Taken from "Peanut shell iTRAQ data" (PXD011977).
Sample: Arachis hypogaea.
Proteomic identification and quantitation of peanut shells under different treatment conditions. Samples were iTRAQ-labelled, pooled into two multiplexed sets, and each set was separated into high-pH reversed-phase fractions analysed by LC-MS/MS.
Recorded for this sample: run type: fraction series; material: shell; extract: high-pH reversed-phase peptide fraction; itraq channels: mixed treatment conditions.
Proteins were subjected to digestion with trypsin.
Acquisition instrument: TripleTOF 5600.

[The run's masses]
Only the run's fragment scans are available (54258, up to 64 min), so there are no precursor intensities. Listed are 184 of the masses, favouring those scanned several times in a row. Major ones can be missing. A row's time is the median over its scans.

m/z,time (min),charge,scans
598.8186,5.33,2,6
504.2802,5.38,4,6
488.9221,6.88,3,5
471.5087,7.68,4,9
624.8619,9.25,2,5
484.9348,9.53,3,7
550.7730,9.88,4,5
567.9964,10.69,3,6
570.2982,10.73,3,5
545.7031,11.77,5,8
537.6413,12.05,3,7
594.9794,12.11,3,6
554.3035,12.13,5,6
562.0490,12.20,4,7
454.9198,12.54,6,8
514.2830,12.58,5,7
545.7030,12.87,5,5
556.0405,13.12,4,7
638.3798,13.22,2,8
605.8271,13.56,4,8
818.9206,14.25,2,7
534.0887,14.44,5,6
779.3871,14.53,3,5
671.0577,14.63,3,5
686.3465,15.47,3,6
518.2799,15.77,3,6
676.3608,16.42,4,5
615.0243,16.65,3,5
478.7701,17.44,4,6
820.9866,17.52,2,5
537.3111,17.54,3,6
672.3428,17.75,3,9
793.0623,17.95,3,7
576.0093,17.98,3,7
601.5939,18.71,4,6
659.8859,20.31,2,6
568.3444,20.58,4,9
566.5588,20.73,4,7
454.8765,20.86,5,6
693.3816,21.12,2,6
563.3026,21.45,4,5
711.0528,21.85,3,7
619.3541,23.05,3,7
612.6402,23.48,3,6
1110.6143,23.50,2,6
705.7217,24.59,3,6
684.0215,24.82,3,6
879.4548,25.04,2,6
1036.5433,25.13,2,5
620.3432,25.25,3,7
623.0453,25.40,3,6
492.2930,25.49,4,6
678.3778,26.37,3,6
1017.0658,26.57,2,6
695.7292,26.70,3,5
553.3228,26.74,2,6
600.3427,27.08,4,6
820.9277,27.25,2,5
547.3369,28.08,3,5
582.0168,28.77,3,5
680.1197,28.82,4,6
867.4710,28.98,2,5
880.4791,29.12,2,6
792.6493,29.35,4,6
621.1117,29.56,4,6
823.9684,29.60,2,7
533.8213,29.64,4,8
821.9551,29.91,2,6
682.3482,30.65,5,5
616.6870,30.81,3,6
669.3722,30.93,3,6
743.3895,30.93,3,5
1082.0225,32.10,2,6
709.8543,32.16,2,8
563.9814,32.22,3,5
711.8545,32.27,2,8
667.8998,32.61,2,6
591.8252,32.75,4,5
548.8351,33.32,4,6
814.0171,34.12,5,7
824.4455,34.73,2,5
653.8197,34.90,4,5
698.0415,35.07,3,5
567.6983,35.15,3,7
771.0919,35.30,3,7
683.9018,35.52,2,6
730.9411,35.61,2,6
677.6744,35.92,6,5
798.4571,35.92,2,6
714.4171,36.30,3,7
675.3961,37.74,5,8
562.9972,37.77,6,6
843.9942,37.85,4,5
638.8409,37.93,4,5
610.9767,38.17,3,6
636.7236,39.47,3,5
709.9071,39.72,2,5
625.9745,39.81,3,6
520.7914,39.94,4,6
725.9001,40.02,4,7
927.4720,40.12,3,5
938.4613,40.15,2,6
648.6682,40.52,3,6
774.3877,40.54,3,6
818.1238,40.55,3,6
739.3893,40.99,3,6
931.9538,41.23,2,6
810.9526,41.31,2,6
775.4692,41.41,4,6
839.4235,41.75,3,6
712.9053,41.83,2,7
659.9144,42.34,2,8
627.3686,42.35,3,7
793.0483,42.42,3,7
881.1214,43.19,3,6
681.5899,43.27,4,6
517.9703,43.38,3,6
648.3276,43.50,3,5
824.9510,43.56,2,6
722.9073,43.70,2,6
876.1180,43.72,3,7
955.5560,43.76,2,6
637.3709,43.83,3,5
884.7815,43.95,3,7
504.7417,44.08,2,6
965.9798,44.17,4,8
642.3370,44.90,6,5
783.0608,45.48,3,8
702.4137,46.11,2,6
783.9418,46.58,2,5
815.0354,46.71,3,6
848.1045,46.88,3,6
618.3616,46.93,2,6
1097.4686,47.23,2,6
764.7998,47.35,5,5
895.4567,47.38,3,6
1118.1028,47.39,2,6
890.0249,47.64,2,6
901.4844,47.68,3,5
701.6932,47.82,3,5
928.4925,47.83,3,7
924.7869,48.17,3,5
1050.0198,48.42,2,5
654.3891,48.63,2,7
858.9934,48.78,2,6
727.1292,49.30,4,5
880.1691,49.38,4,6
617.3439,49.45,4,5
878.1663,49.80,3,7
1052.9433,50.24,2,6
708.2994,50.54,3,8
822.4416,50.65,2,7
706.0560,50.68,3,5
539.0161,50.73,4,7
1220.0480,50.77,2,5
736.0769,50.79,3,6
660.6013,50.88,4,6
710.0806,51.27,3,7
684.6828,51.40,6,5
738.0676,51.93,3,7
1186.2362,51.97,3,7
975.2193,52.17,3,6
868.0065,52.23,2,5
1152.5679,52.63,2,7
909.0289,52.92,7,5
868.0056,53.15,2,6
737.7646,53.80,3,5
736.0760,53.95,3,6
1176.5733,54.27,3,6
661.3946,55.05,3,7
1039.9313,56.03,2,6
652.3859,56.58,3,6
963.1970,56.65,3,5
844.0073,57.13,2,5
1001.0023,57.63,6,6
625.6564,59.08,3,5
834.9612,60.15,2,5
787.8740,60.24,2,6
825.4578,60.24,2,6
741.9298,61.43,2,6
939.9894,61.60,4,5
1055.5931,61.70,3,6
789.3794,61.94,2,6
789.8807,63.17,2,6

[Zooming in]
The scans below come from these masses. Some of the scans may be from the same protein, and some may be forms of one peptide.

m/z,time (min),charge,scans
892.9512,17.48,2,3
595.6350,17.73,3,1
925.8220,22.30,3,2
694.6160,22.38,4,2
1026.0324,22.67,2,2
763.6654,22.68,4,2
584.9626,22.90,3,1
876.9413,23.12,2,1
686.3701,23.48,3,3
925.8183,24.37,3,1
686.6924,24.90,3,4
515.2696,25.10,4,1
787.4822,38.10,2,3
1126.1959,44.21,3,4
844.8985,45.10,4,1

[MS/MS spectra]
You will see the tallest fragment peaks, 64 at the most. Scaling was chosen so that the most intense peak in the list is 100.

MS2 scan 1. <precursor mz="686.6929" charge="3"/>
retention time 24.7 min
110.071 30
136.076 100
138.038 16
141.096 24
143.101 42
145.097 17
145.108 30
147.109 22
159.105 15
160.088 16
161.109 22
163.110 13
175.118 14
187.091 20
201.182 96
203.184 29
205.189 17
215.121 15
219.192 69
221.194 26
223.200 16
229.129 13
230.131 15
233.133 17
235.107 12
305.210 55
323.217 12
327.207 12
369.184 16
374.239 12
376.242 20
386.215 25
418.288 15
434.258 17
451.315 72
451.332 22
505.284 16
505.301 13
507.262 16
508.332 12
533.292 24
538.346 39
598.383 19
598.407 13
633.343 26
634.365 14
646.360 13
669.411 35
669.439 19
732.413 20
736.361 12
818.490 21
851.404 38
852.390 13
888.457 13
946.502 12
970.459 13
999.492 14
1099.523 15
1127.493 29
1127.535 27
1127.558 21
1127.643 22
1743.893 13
What it could be:
#1 (+304.21)-SQSEN(+0.98)FEYVAFK(+304.21) (confidence 0.65)
From: a variant or close relative of Cupin type-1 domain-containing protein (Ahy_A06g027766, A0A445CPR7), if the peptide is right
Fragment annotation: 136.076 = immonium Y, 451.315 = y1, 305.210 = whole tag, 851.404 = b5, 669.411 = y3, 1127.535 = b7, 376.242 = y4-NH3 2+, 598.383 = y2, 736.361 = b4

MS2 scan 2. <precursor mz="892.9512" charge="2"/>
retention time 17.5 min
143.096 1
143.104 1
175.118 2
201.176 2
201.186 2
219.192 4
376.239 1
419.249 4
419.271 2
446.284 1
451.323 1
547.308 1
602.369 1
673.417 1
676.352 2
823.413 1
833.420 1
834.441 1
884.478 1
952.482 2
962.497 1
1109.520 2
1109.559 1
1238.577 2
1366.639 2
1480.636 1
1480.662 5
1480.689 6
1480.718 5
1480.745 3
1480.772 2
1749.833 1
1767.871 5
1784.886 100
What it could be:
#1 (+304.21)-NQEFEC(+57.02)AGVALSR (confidence 0.90)
From: Cupin type-1 domain-containing protein (Ahy_A06g027766, A0A445CPR7)
Fragment annotation: 1784.886 = prec, 419.249 = b1, 1366.639 = y12, 1238.577 = y11, 676.352 = b3, 175.118 = y1, 952.482 = b5, 547.308 = b2, 1109.559 = y10, 602.369 = y6, 823.413 = b4, 833.420 = y8

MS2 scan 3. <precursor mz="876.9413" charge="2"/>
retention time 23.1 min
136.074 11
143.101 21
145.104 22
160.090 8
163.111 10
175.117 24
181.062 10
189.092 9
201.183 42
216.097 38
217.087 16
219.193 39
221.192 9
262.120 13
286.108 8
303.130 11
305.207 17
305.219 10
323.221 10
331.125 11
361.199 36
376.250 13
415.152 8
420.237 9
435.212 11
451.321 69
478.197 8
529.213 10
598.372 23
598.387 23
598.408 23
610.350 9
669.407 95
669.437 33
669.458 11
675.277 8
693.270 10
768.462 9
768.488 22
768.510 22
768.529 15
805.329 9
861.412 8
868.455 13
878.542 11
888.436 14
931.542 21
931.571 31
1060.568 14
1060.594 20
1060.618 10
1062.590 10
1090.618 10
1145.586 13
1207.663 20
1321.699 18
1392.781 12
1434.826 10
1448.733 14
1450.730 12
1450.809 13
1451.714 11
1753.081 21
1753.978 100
What it could be:
#1 SQSENFEYVAFK(+304.21) (confidence 0.99)
From: a variant or close relative of Cupin type-1 domain-containing protein (Ahy_A06g027766, A0A445CPR7)
Fragment annotation: 669.407 = y3, 451.321 = y1, 216.097 = b2, 598.387 = y2, 768.488 = y4, 931.542 = y5, 1060.594 = y6, 1207.663 = y7, 1321.699 = y8, 1450.730 = y9, 303.130 = b3, 331.125 = int(SEN), 136.074 = immonium Y, 693.270 = b6, 415.152 = b4-NH3, 286.108 = b3-NH3, 675.277 = b6-H2O

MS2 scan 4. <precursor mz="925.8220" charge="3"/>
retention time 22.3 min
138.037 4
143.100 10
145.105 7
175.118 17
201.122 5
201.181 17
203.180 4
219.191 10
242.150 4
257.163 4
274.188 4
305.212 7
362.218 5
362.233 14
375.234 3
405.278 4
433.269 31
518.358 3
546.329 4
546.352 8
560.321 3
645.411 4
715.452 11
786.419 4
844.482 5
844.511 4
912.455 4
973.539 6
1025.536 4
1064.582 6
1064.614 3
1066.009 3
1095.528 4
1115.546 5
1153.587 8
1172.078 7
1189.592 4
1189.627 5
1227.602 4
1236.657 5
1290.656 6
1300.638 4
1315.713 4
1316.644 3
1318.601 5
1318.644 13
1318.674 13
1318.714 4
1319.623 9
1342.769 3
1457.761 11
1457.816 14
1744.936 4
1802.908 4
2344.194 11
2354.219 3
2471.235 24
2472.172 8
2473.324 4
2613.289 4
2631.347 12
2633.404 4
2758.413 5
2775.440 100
What it could be:
#1 (+304.21)-QIVQNLRGEN(+0.98)ESEEEGAIVTVR (confidence 0.98)
From: a variant or close relative of Cupin type-1 domain-containing protein (Ahy_A06g027766, A0A445CPR7)
Fragment annotation: 2775.440 = prec, 433.269 = b1, 175.118 = y1, 1457.816 = b10, 1318.644 = y12, 715.452 = y7, 546.352 = b2, 305.212 = whole tag, 1172.078 = y21 2+, 973.539 = y9, 1115.546 = y20 2+, 844.482 = y8, 645.411 = b3, 405.278 = a1, 242.150 = int(GAI), 274.188 = y2, 1189.592 = y11, 257.163 = y2-NH3, 1802.908 = b13, 1300.638 = y12-H2O, 375.234 = y3, 1066.009 = y19 2+, 1342.769 = b9, 518.358 = a2

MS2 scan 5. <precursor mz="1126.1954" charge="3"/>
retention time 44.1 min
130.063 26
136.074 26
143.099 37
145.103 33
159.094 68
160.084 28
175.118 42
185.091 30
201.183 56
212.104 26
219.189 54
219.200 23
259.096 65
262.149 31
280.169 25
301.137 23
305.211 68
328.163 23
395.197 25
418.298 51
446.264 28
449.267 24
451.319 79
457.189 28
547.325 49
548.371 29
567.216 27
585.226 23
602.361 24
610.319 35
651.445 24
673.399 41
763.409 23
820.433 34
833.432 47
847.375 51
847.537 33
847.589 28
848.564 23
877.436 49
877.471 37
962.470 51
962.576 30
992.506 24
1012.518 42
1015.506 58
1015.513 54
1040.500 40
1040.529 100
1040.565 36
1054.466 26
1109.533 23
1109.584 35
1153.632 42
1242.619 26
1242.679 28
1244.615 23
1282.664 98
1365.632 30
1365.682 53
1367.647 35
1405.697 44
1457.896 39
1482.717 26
What it could be:
#1 (+304.21)-IESEGGYIETWNPN(+0.98)N(+0.98)QEFEC(+57.02)AGVALSR (confidence 0.30)
#2 (+304.21)-IESEGGYIETWNPN(+0.98)NQEFEC(+57.02)AGVALSR selected as M+1 (confidence 0.30)
#3 (+304.21)-IESEGGYIETWNPNN(+0.98)Q(+0.98)EFEC(+57.02)AGVALSR (confidence 0.10)
#4 (+304.21)-IESEGGYIETWNPNNQ(+0.98)EFEC(+57.02)AGVALSR selected as M+1 (confidence 0.10)
From: Cupin type-1 domain-containing protein (Ahy_A06g027766, A0A445CPR7), if the peptide is right
Fragment annotation under the best match: 1040.529 = b7, 1282.664 = b9, 305.211 = whole tag, 159.094 = immonium W, 1365.682 = b10-H2O, 418.298 = b1, 847.375 = y15 2+, 962.470 = y9, 833.432 = y8, 175.118 = y1, 1012.518 = a7, 673.399 = y7, 877.471 = b6, 820.433 = b5, 262.149 = y2, 446.264 = y4, 136.074 = immonium Y, 602.361 = y6, 763.409 = b4, 1109.533 = y10

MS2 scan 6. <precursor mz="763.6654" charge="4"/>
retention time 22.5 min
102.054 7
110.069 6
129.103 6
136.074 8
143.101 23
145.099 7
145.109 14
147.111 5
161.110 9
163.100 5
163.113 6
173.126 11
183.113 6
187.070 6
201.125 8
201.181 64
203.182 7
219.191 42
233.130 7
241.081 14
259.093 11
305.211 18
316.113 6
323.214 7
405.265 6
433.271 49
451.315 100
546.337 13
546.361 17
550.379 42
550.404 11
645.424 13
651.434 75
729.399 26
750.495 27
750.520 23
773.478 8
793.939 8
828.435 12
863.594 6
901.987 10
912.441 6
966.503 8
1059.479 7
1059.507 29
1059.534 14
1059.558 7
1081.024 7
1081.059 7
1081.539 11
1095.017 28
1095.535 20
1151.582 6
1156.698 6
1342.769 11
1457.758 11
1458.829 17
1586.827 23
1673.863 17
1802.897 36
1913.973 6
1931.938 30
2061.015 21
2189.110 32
What it could be:
#1 (+304.21)-QIVQNLRGEN(+0.98)ESEEQ(+0.98)GAIVTVK(+304.21) (confidence 0.95)
From: a variant or close relative of Cupin type-1 domain-containing protein (Ahy_A06g027766, A0A445CPR7)
Fragment annotation: 451.315 = y1, 651.434 = y3, 433.271 = b1, 550.379 = y2, 1802.897 = b13, 1931.938 = b14, 1059.507 = b16 2+, 1095.017 = b17 2+, 750.495 = y4, 729.399 = b10 2+, 1586.827 = b11, 2061.015 = b15, 305.211 = whole tag, 546.361 = b2, 1673.863 = b12, 241.081 = int(EE-H2O), 645.424 = b3, 828.435 = b12-H2O 2+, 1342.769 = b9, 259.093 = int(EE), 793.939 = b11 2+, 966.503 = b14 2+, 773.478 = b4, 102.054 = immonium E, 316.113 = int(EQ(+0.98)G), 187.070 = int(GE), 1913.973 = b14-H2O, 1156.698 = b7, 1151.582 = b18 2+, 863.594 = y5

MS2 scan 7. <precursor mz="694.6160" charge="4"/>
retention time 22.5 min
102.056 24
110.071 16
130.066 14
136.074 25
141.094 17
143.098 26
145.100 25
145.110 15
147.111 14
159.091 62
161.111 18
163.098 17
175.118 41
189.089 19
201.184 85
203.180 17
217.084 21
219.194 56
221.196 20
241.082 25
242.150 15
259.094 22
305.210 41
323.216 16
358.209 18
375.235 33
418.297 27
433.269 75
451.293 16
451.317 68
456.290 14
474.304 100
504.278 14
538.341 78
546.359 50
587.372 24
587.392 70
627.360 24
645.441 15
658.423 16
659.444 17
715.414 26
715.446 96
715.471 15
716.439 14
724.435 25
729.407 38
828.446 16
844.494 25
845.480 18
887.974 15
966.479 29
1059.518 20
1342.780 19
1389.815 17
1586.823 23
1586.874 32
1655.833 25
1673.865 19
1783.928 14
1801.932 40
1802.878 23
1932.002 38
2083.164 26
Same neutral mass as scan 4, in a different charge state and at about the same time. Shared peaks include scan 4's b1, b2, b9, y1, y3, y7 and y8.
What it could be:
#1 (+304.21)-QIVQNLRGEN(+0.98)ESEEEGAIVTVR (confidence 0.75)
#2 (+304.21)-QIVQN(+0.98)LRGENESEEEGAIVTVR (confidence 0.15)
#3 (+304.21)-QIVQ(+0.98)NLRGENESEEEGAIVTVR (confidence 0.05)
From: a variant or close relative of Cupin type-1 domain-containing protein (Ahy_A06g027766, A0A445CPR7)
Fragment annotation under the best match: 474.304 = y4, 715.446 = y7, 433.269 = b1, 587.392 = y5, 546.359 = b2, 175.118 = y1, 729.407 = b10 2+, 375.235 = y3, 966.479 = b14 2+, 844.494 = y8, 1655.833 = b12-H2O, 102.056 = immonium E, 1586.823 = b11, 1059.518 = b16 2+, 1342.780 = b9, 1673.865 = b12, 358.209 = y3-NH3, 828.446 = b12-H2O 2+, 658.423 = y6, 242.150 = int(GAI), 456.290 = y4-H2O

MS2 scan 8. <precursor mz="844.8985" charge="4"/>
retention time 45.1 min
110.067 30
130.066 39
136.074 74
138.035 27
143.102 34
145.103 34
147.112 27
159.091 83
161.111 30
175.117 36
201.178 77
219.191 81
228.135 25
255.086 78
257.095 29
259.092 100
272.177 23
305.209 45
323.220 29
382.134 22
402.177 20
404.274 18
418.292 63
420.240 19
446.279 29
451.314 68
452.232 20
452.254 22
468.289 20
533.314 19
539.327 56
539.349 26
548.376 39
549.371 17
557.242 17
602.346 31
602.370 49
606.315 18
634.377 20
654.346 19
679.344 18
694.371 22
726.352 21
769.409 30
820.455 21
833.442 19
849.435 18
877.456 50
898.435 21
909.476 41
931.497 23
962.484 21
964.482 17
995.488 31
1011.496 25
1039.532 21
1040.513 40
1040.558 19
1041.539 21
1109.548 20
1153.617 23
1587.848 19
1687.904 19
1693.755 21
What it could be:
#1 (+304.21)-IESEGGYIETWNPNN(+0.98)QEFEC(+57.02)AGVALSR selected as M+1 (confidence 0.25)
#2 (+304.21)-IESEGGYIETWNPN(+0.98)NQEFEC(+57.02)AGVALSR selected as M+1 (confidence 0.25)
#3 (+304.21)-IESEGGYIETWNPN(+0.98)N(+0.98)QEFEC(+57.02)AGVALSR (confidence 0.10)
#4 (+304.21)-LESEGGYIETWNPN(+0.98)N(+0.98)QEFEC(+57.02)AGVALSR (confidence 0.10)
From: Cupin type-1 domain-containing protein (Ahy_A06g027766, A0A445CPR7), if the peptide is right
Fragment annotation under the best match: 159.091 = immonium W, 136.074 = immonium Y, 418.292 = b1, 877.456 = b6, 602.370 = y6, 1040.513 = b7, 175.117 = y1, 446.279 = y4, 228.135 = int(AGV), 1153.617 = b8, 962.484 = y9, 820.455 = b5, 1109.548 = y10, 634.377 = b3, 833.442 = y8

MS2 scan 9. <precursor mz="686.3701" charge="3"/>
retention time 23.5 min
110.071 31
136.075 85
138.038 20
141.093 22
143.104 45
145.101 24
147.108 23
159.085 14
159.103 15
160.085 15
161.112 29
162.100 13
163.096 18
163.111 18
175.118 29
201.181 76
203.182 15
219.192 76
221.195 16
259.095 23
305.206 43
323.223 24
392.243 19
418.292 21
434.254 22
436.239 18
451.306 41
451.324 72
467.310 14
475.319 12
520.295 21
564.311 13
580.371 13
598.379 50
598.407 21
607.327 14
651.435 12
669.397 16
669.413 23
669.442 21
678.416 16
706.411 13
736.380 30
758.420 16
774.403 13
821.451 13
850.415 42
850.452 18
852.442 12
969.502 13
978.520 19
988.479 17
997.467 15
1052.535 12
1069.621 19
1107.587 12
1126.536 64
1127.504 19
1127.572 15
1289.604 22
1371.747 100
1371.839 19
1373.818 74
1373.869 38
Relative to scan 3, the neutral mass is about 304.22 Da heavier. The peaks in common include that scan's y1, y2 and y3.
What it could be:
#1 (+304.21)-SQSENFEYVAFK(+304.21) (confidence 0.90)
From: a variant or close relative of Cupin type-1 domain-containing protein (Ahy_A06g027766, A0A445CPR7)
Fragment annotation: 136.075 = immonium Y, 451.324 = y1, 1126.536 = b7, 598.379 = y2, 850.415 = b5, 736.380 = b4, 669.413 = y3, 1289.604 = b8, 520.295 = b2, 392.243 = b1, 997.467 = b6, 607.327 = b3, 580.371 = y2-H2O

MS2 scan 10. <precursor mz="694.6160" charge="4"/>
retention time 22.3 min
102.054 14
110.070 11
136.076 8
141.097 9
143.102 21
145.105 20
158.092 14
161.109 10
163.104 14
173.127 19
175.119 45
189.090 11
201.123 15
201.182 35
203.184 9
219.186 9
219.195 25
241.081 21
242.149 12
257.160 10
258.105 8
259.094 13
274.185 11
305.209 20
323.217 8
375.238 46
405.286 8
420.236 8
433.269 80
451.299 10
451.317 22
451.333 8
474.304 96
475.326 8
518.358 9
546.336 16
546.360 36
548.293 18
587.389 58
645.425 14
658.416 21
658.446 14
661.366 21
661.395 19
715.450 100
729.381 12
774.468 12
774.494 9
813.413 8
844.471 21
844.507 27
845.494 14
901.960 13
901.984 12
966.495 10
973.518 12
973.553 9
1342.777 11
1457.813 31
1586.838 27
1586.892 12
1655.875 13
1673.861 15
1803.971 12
Same neutral mass as scan 4, in a different charge state and at about the same time. Shared peaks include scan 4's b3, b9, b10, y1, y2, y3, y7 and y9.
What it could be:
#1 (+304.21)-QIVQNLRGEN(+0.98)ESEEEGAIVTVR (confidence 0.60)
#2 (+304.21)-QIVQ(+0.98)NLRGENESEEEGAIVTVR (confidence 0.35)
From: a variant or close relative of Cupin type-1 domain-containing protein (Ahy_A06g027766, A0A445CPR7)
Fragment annotation under the best match: 715.450 = y7, 474.304 = y4, 433.269 = b1, 587.389 = y5, 375.238 = y3, 175.119 = y1, 546.360 = b2, 1457.813 = b10, 1586.838 = b11, 241.081 = int(EE-H2O), 658.416 = y6, 173.127 = int(VT-CO), 1673.861 = b12, 201.123 = int(VT), 102.054 = immonium E, 645.425 = b3, 158.092 = y1-NH3, 259.094 = int(EE), 901.960 = b13 2+, 1655.875 = b12-H2O, 242.149 = int(GAI), 973.518 = y9, 274.185 = y2, 1342.777 = b9, 966.495 = b14 2+, 257.160 = y2-NH3, 518.358 = a2

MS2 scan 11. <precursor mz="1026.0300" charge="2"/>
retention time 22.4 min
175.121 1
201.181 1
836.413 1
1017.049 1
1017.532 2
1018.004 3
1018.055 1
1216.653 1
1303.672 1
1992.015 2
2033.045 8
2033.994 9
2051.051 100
What it could be:
#1 RPFYSNAPQEIFIQQGR (confidence 0.60)
From: Cupin type-1 domain-containing protein (Ahy_A06g027766, A0A445CPR7), if the peptide is right
Fragment annotation: 2051.051 = prec, 1017.532 = prec-NH3 2+, 175.121 = y1, 836.413 = b7

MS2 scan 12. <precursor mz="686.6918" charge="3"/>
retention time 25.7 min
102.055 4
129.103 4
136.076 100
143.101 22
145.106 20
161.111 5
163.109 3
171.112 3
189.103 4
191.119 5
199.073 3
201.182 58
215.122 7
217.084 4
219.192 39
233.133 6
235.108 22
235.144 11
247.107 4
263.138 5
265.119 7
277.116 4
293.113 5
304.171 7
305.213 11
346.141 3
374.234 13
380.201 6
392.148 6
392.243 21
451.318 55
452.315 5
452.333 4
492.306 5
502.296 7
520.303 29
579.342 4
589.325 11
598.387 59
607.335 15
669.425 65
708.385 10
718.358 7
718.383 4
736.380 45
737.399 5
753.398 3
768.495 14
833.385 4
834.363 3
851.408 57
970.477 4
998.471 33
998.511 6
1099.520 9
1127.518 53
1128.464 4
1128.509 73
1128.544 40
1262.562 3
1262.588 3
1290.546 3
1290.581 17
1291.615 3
Against scan 9, the neutral mass is about 0.97 Da heavier. Shared peaks include scan 9's b1, b2, b3, b4, y1, y2 and y3. Shifted by that mass: that scan's b7 to 1127.518, b8 to 1290.581.
What it could be:
#1 (+304.21)-SQSEN(+0.98)FEYVAFK(+304.21) (confidence 0.99)
From: a variant or close relative of Cupin type-1 domain-containing protein (Ahy_A06g027766, A0A445CPR7)
Fragment annotation: 136.076 = immonium Y, 669.425 = y3, 598.387 = y2, 851.408 = b5, 451.318 = y1, 1127.518 = b7, 736.380 = b4, 998.471 = b6, 520.303 = b2, 392.243 = b1, 1290.581 = b8, 607.335 = b3, 768.495 = y4, 589.325 = b3-H2O, 235.144 = int(YV-CO), 305.213 = whole tag, 708.385 = a4, 1099.520 = a7, 265.119 = int(EY-CO), 502.296 = b2-H2O, 392.148 = int(EN(+0.98)F), 492.306 = a2, 293.113 = int(EY), 263.138 = int(YV), 970.477 = a6, 102.055 = immonium E, 579.342 = a3, 217.084 = int(SE), 277.116 = int(FE), 171.112 = int(VA), 1262.588 = a8, 199.073 = int(SE-H2O)

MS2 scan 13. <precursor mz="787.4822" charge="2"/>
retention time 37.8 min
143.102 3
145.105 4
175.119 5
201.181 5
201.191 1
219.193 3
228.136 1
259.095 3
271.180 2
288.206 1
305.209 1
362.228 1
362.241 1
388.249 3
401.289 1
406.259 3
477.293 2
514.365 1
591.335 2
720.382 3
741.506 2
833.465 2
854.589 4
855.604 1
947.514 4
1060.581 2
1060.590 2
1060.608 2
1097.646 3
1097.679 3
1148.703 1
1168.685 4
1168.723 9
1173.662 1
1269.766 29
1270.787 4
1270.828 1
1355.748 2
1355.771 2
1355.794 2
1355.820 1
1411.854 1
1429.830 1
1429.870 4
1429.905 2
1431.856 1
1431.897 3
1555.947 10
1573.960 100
What it could be:
#1 (+304.21)-TANELNLLILR (confidence 0.99)
From: a variant or close relative of Cupin type-1 domain-containing protein (Ahy_A06g027766, A0A445CPR7)
Fragment annotation: 1573.960 = prec, 1168.723 = y10, 175.119 = y1, 947.514 = b6, 854.589 = y7, 720.382 = b4, 406.259 = b1, 1097.679 = y9, 833.465 = b5, 591.335 = b3, 741.506 = y6, 271.180 = y2-NH3, 1060.590 = b7, 477.293 = b2, 1173.662 = b8, 514.365 = y4, 288.206 = y2, 401.289 = y3

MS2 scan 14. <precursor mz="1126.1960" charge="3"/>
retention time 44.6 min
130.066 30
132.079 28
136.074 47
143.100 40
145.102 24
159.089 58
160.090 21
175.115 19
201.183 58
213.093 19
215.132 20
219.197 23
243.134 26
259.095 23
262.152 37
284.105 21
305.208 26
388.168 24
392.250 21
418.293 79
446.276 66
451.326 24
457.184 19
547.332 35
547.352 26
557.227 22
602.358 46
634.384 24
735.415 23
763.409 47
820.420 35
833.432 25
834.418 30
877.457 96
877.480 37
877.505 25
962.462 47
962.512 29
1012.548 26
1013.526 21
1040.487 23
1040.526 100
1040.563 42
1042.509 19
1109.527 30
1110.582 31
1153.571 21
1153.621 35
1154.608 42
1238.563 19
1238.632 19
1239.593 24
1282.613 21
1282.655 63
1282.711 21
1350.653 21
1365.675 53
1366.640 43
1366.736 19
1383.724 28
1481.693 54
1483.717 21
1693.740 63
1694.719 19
What it could be:
#1 (+304.21)-IESEGGYIETWNPN(+0.98)N(+0.98)QEFEC(+57.02)AGVALSR (confidence 0.30)
#2 (+304.21)-LESEGGYIETWNPN(+0.98)N(+0.98)QEFEC(+57.02)AGVALSR (confidence 0.30)
#3 (+304.21)-IESEGGYIETWNPNN(+0.98)QEFEC(+57.02)AGVALSR selected as M+1 (confidence 0.30)
From: Cupin type-1 domain-containing protein (Ahy_A06g027766, A0A445CPR7)
Fragment annotation under the best match: 1040.526 = b7, 877.457 = b6, 418.293 = b1, 446.276 = y4, 1693.740 = y15, 1282.655 = b9, 159.089 = immonium W, 1481.693 = y13, 1365.675 = b10-H2O, 136.074 = immonium Y, 763.409 = b4, 962.462 = y9, 602.358 = y6, 1366.640 = y12, 262.152 = y2, 820.420 = b5, 547.332 = b2, 1153.621 = b8, 1109.527 = y10, 243.134 = int(IE), 833.432 = y8, 634.384 = b3, 735.415 = a4, 1238.563 = y11

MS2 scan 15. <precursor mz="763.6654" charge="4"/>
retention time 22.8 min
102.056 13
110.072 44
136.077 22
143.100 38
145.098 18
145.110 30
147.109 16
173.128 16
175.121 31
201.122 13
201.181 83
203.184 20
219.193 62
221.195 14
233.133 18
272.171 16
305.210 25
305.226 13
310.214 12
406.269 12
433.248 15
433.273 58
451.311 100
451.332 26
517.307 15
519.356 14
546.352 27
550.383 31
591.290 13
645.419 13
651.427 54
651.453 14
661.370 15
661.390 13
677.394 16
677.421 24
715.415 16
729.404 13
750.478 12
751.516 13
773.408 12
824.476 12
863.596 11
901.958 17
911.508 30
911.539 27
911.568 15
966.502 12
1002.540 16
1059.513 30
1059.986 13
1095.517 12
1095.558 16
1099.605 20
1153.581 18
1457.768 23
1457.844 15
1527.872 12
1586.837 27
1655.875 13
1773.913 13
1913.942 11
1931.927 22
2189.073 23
What it could be:
#1 (+304.21)-QIVQNLRGEN(+0.98)ESEEQ(+0.98)GAIVTVK(+304.21) (confidence 0.45)
#2 (+304.21)-QIVQNLRGEN(+0.98)ESEEQGAIVTVK(+304.21) selected as M+1 (confidence 0.20)
#3 (+304.21)-QIVQN(+0.98)LRGENESEEQ(+0.98)GAIVTVK(+304.21) (confidence 0.20)
#4 (+304.21)-QIVQ(+0.98)NLRGENESEEQ(+0.98)GAIVTVK(+304.21) (confidence 0.05)
From: a variant or close relative of Cupin type-1 domain-containing protein (Ahy_A06g027766, A0A445CPR7)
Fragment annotation under the best match: 451.311 = y1, 433.273 = b1, 651.427 = y3, 550.383 = y2, 1059.513 = b16 2+, 546.352 = b2, 1586.837 = b11, 305.210 = whole tag, 2189.073 = b17, 1931.927 = b14, 901.958 = b13 2+, 1655.875 = b12-H2O, 102.056 = immonium E, 645.419 = b3, 729.404 = b10 2+, 966.502 = b14 2+, 863.596 = y5, 1913.942 = b14-H2O

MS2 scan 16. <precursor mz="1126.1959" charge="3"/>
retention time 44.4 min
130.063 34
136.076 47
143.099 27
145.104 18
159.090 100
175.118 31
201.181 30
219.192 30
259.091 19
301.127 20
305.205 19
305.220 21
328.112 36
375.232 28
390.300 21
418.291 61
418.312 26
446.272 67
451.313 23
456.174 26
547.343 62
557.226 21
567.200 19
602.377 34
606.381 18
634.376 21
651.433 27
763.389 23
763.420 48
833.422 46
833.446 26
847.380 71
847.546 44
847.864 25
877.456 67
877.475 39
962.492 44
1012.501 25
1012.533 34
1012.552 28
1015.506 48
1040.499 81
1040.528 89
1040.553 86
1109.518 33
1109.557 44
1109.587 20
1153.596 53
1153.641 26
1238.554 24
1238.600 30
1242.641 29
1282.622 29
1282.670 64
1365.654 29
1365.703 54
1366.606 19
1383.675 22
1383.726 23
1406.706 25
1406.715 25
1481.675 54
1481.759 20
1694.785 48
What it could be:
#1 (+304.21)-IESEGGYIETWNPN(+0.98)N(+0.98)QEFEC(+57.02)AGVALSR (confidence 0.45)
#2 (+304.21)-IESEGGYIETWNPN(+0.98)NQ(+0.98)EFEC(+57.02)AGVALSR (confidence 0.20)
#3 (+304.21)-LESEGGYIETWNPN(+0.98)NQ(+0.98)EFEC(+57.02)AGVALSR (confidence 0.20)
From: Cupin type-1 domain-containing protein (Ahy_A06g027766, A0A445CPR7)
Fragment annotation under the best match: 159.090 = immonium W, 1040.528 = b7, 847.380 = y15 2+, 877.456 = b6, 446.272 = y4, 1282.670 = b9, 547.343 = b2, 418.291 = b1, 1365.703 = b10-H2O, 1481.675 = y13, 1153.596 = b8, 763.420 = b4, 136.076 = immonium Y, 833.422 = y8, 1109.557 = y10, 328.112 = int(PN(+0.98)N(+0.98)), 1012.533 = a7, 175.118 = y1, 1238.600 = y11, 375.232 = y3, 456.174 = int(PN(+0.98)N(+0.98)Q), 1383.675 = b10, 390.300 = a1, 634.376 = b3, 606.381 = a3

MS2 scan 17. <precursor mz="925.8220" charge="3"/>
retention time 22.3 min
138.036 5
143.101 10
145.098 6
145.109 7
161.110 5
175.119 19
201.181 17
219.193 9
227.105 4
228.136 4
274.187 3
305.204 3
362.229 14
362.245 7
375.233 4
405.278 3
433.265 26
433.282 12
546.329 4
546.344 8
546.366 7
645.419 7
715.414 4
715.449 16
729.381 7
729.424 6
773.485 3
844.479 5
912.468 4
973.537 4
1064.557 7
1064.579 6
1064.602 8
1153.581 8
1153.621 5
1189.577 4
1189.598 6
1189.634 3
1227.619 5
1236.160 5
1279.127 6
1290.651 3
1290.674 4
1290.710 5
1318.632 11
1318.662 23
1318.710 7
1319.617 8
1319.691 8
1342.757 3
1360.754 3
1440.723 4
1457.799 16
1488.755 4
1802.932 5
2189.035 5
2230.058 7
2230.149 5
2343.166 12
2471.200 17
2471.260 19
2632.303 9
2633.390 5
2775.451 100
The same precursor as scan 4 and at about the same time. Shared peaks include that scan's y1, y2, y3, y7, y8, y9, y11 and y12.
What it could be:
#1 (+304.21)-QIVQNLRGEN(+0.98)ESEEEGAIVTVR (confidence 0.90)
#2 (+304.21)-QIVQNLRGENESEEEGAIVTVR selected as M+1 (confidence 0.05)
From: a variant or close relative of Cupin type-1 domain-containing protein (Ahy_A06g027766, A0A445CPR7)
Fragment annotation under the best match: 433.265 = b1, 1318.662 = y12, 175.119 = y1, 1457.799 = b10, 715.449 = y7, 2343.166 = y21, 546.366 = b2, 2230.058 = y20, 645.419 = b3, 1189.598 = y11, 844.479 = y8, 2189.035 = b17, 1802.932 = b13, 973.537 = y9, 375.233 = y3, 405.278 = a1, 773.485 = b4, 1342.757 = b9, 274.187 = y2

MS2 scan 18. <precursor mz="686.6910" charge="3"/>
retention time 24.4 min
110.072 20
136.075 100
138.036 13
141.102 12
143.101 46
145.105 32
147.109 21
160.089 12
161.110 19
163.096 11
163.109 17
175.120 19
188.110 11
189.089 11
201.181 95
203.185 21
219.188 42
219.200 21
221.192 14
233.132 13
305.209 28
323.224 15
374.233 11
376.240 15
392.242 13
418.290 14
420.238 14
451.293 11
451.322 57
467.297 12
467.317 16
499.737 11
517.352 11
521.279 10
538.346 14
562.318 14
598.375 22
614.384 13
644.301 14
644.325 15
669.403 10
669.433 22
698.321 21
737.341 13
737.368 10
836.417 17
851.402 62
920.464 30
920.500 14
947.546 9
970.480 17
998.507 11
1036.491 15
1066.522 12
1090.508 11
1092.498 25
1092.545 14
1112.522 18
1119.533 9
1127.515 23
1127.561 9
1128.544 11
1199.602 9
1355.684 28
The same precursor as scan 12. A modification may sit on another residue here, which would move the fragments between the two sites. Shared peaks include that scan's b1, b5, b7, y1, y2 and y3.
What it could be:
#1 (+304.21)-SQ(+0.98)SENFEYVAFK(+304.21) (confidence 0.90)
#2 (+304.21)-SQSEN(+0.98)FEYVAFK(+304.21) (confidence 0.05)
From: a variant or close relative of Cupin type-1 domain-containing protein (Ahy_A06g027766, A0A445CPR7)
Fragment annotation under the best match: 136.075 = immonium Y, 851.402 = b5, 451.322 = y1, 1127.515 = b7, 669.433 = y3, 598.375 = y2, 376.240 = y4-NH3 2+, 392.242 = b1, 521.279 = b2, 737.368 = b4

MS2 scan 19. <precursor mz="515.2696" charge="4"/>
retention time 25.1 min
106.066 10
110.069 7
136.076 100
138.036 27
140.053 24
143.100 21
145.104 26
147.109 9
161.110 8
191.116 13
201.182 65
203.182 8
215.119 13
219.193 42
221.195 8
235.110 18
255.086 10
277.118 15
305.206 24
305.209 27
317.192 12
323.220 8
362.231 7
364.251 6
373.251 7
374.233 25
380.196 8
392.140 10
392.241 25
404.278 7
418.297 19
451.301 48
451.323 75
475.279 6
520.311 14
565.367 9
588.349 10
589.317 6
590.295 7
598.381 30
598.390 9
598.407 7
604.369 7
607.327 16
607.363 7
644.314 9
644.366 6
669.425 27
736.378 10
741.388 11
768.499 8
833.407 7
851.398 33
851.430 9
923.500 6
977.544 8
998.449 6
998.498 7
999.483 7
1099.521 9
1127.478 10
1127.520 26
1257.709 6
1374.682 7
Same neutral mass as scan 18, at another charge. A modification may sit on another residue here, which would move the fragments between the two sites. Shared peaks include scan 18's b1, b5, b7, y1, y2 and y3.
What it could be:
#1 (+304.21)-SQSEN(+0.98)FEYVAFK(+304.21) (confidence 0.99)
From: a variant or close relative of Cupin type-1 domain-containing protein (Ahy_A06g027766, A0A445CPR7)
Fragment annotation: 136.076 = immonium Y, 451.323 = y1, 851.398 = b5, 669.425 = y3, 1127.520 = b7, 392.241 = b1, 607.327 = b3, 520.311 = b2, 736.378 = b4, 598.390 = y2, 1099.521 = a7, 768.499 = y4, 833.407 = b5-H2O, 589.317 = b3-H2O, 364.251 = a1

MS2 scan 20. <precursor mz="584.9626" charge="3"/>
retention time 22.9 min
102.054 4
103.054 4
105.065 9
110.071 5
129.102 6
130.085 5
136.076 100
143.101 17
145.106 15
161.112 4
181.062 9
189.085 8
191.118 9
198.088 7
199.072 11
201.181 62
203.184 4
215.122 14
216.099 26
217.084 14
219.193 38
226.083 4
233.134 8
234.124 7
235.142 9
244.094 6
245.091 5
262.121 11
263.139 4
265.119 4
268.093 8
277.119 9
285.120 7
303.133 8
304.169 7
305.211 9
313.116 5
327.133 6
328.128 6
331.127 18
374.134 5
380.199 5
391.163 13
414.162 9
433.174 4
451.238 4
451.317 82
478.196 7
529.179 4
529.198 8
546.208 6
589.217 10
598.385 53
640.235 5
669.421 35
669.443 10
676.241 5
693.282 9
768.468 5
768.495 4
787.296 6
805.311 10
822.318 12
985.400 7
Same neutral mass as scan 3, in a different charge state and at about the same time. Recurring here: that scan's b2, b3, b6, y1, y2, y3 and y4.
What it could be:
#1 SQSENFEYVAFK(+304.21) (confidence 0.99)
From: a variant or close relative of Cupin type-1 domain-containing protein (Ahy_A06g027766, A0A445CPR7)
Fragment annotation: 136.076 = immonium Y, 451.317 = y1, 598.385 = y2, 669.421 = y3, 216.099 = b2, 391.163 = int(ENF), 822.318 = b7, 199.072 = b2-NH3, 805.311 = b7-NH3, 277.119 = int(FE), 693.282 = b6, 305.211 = whole tag, 414.162 = b4-H2O, 235.142 = int(YV-CO), 529.198 = b5-NH3, 303.133 = b3, 285.120 = b3-H2O, 198.088 = b2-H2O, 985.400 = b8, 244.094 = int(EN), 546.208 = b5, 226.083 = int(EN-H2O), 768.495 = y4, 102.054 = immonium E, 263.139 = int(YV)

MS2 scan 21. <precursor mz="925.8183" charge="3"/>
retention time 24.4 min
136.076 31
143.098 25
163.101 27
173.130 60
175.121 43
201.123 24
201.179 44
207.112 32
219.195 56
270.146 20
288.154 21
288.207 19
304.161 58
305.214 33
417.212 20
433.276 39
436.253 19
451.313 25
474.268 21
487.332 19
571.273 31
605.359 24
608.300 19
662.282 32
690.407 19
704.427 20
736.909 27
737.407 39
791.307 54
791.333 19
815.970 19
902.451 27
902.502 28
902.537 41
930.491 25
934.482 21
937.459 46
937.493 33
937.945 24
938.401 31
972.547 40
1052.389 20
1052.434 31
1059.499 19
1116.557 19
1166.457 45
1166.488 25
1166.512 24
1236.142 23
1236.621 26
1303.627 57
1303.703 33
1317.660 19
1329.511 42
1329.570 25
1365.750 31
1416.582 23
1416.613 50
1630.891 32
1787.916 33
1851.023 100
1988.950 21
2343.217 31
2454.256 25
What it could be:
#1 (+304.21)-QILQN(+0.98)LRGEN(+0.98)ESDEQGAIVTVR (confidence 0.65)
From: a variant or close relative of Cupin type-1 domain-containing protein (Ahy_A06g027766, A0A445CPR7), if the peptide is right
Fragment annotation: 1303.627 = y12, 937.459 = y17 2+, 175.121 = y1, 902.537 = b5, 972.547 = y9, 737.407 = b10 2+ isotope, 433.276 = b1, 305.214 = whole tag, 2343.217 = y21, 902.451 = b13 2+, 736.909 = b10 2+, 1988.950 = y18, 1059.499 = b16 2+

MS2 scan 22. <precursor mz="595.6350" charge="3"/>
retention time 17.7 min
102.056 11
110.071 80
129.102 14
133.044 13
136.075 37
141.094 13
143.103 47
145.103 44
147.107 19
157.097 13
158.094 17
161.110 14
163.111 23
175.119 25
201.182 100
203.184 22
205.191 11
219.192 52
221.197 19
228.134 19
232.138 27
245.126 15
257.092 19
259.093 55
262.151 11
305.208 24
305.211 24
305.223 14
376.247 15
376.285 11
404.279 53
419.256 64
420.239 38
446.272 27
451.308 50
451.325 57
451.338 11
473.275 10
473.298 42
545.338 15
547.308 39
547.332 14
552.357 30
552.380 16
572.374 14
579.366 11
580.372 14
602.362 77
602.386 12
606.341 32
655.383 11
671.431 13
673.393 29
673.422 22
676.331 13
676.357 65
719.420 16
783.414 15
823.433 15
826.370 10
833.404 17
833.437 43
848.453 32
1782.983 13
The same neutral mass as scan 2, at another charge and at about the same time. The peaks in common include scan 2's b1, b2, b3, y1, y6 and y8.
What it could be:
#1 (+304.21)-NQEFEC(+57.02)AGVALSR (confidence 0.99)
From: Cupin type-1 domain-containing protein (Ahy_A06g027766, A0A445CPR7)
Fragment annotation: 602.362 = y6, 676.357 = b3, 419.256 = b1, 833.437 = y8, 547.308 = b2, 673.393 = y7, 446.272 = y4, 175.119 = y1, 305.211 = whole tag, 228.134 = int(AGV), 158.094 = y1-NH3, 545.338 = y5, 245.126 = y2-NH3, 823.433 = b4, 133.044 = immonium C(cam), 262.151 = y2, 655.383 = y7-H2O, 102.056 = immonium E

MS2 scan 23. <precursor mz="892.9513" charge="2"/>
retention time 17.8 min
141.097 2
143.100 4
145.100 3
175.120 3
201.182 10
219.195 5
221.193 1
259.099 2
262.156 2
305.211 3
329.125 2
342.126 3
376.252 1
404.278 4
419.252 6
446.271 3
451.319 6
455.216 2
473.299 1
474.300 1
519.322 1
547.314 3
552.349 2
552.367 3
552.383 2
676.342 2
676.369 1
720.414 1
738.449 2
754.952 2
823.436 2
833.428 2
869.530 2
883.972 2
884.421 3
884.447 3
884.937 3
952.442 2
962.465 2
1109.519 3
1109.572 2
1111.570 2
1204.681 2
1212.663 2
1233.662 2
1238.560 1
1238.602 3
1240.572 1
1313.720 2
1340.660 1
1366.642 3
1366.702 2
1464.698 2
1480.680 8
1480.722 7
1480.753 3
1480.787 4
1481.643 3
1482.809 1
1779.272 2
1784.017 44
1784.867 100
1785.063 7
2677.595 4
Same precursor as scan 2 and at about the same time. The peaks in common include scan 2's b1, b2, y1, y8, y11 and y12.
What it could be:
#1 (+304.21)-NQEFEC(+57.02)AGVALSR (confidence 0.90)
From: Cupin type-1 domain-containing protein (Ahy_A06g027766, A0A445CPR7)
Fragment annotation: 419.252 = b1, 305.211 = whole tag, 884.447 = prec-NH3 2+, 1109.519 = y10, 446.271 = y4, 547.314 = b2, 1366.642 = y12, 175.120 = y1, 1238.602 = y11, 833.428 = y8, 823.436 = b4, 262.156 = y2, 962.465 = y9, 519.322 = a2, 1240.572 = b8, 676.369 = b3

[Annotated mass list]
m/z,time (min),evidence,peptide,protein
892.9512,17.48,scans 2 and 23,(+304.21)-NQEFEC(+57.02)AGVALSR,Cupin type-1 domain-containing protein (A0A445CPR7)
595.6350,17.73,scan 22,(+304.21)-NQEFEC(+57.02)AGVALSR,Cupin type-1 domain-containing protein (A0A445CPR7)
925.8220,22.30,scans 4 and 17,(+304.21)-QIVQNLRGEN(+0.98)ESEEEGAIVTVR,a variant or close relative of Cupin type-1 domain-containing protein (A0A445CPR7)
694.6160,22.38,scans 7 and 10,(+304.21)-QIVQNLRGEN(+0.98)ESEEEGAIVTVR (site uncertain),a variant or close relative of Cupin type-1 domain-containing protein (A0A445CPR7)
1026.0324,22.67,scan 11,RPFYSNAPQEIFIQQGR (uncertain),"Cupin type-1 domain-containing protein (A0A445CPR7), if the peptide is right"
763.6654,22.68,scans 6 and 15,(+304.21)-QIVQNLRGEN(+0.98)ESEEQ(+0.98)GAIVTVK(+304.21),a variant or close relative of Cupin type-1 domain-containing protein (A0A445CPR7)
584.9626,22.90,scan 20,SQSENFEYVAFK(+304.21),a variant or close relative of Cupin type-1 domain-containing protein (A0A445CPR7)
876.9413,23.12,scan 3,SQSENFEYVAFK(+304.21),a variant or close relative of Cupin type-1 domain-containing protein (A0A445CPR7)
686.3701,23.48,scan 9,(+304.21)-SQSENFEYVAFK(+304.21),a variant or close relative of Cupin type-1 domain-containing protein (A0A445CPR7)
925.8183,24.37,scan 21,(+304.21)-QILQN(+0.98)LRGEN(+0.98)ESDEQGAIVTVR (uncertain),"a variant or close relative of Cupin type-1 domain-containing protein (A0A445CPR7), if the peptide is right"
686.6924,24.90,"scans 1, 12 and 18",(+304.21)-SQSEN(+0.98)FEYVAFK(+304.21),a variant or close relative of Cupin type-1 domain-containing protein (A0A445CPR7)
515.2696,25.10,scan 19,(+304.21)-SQSEN(+0.98)FEYVAFK(+304.21),a variant or close relative of Cupin type-1 domain-containing protein (A0A445CPR7)
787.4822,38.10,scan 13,(+304.21)-TANELNLLILR,a variant or close relative of Cupin type-1 domain-containing protein (A0A445CPR7)
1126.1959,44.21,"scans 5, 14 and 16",(+304.21)-IESEGGYIETWNPN(+0.98)N(+0.98)QEFEC(+57.02)AGVALSR (site uncertain),Cupin type-1 domain-containing protein (A0A445CPR7)
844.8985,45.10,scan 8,(+304.21)-IESEGGYIETWNPNN(+0.98)QEFEC(+57.02)AGVALSR selected as M+1 (only a guess),"Cupin type-1 domain-containing protein (A0A445CPR7), if the peptide is right"

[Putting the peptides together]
- Scans 2, 3, 4, 6, 7, 9, 10, 12, 13, 14, 15, 16, 17, 18, 19, 20, 22 and 23: 6 peptides of Cupin type-1 domain-containing protein (Ahy_A06g027766, A0A445CPR7) or of its close relatives. Scans 1, 5, 8, 11 and 21 may belong here too.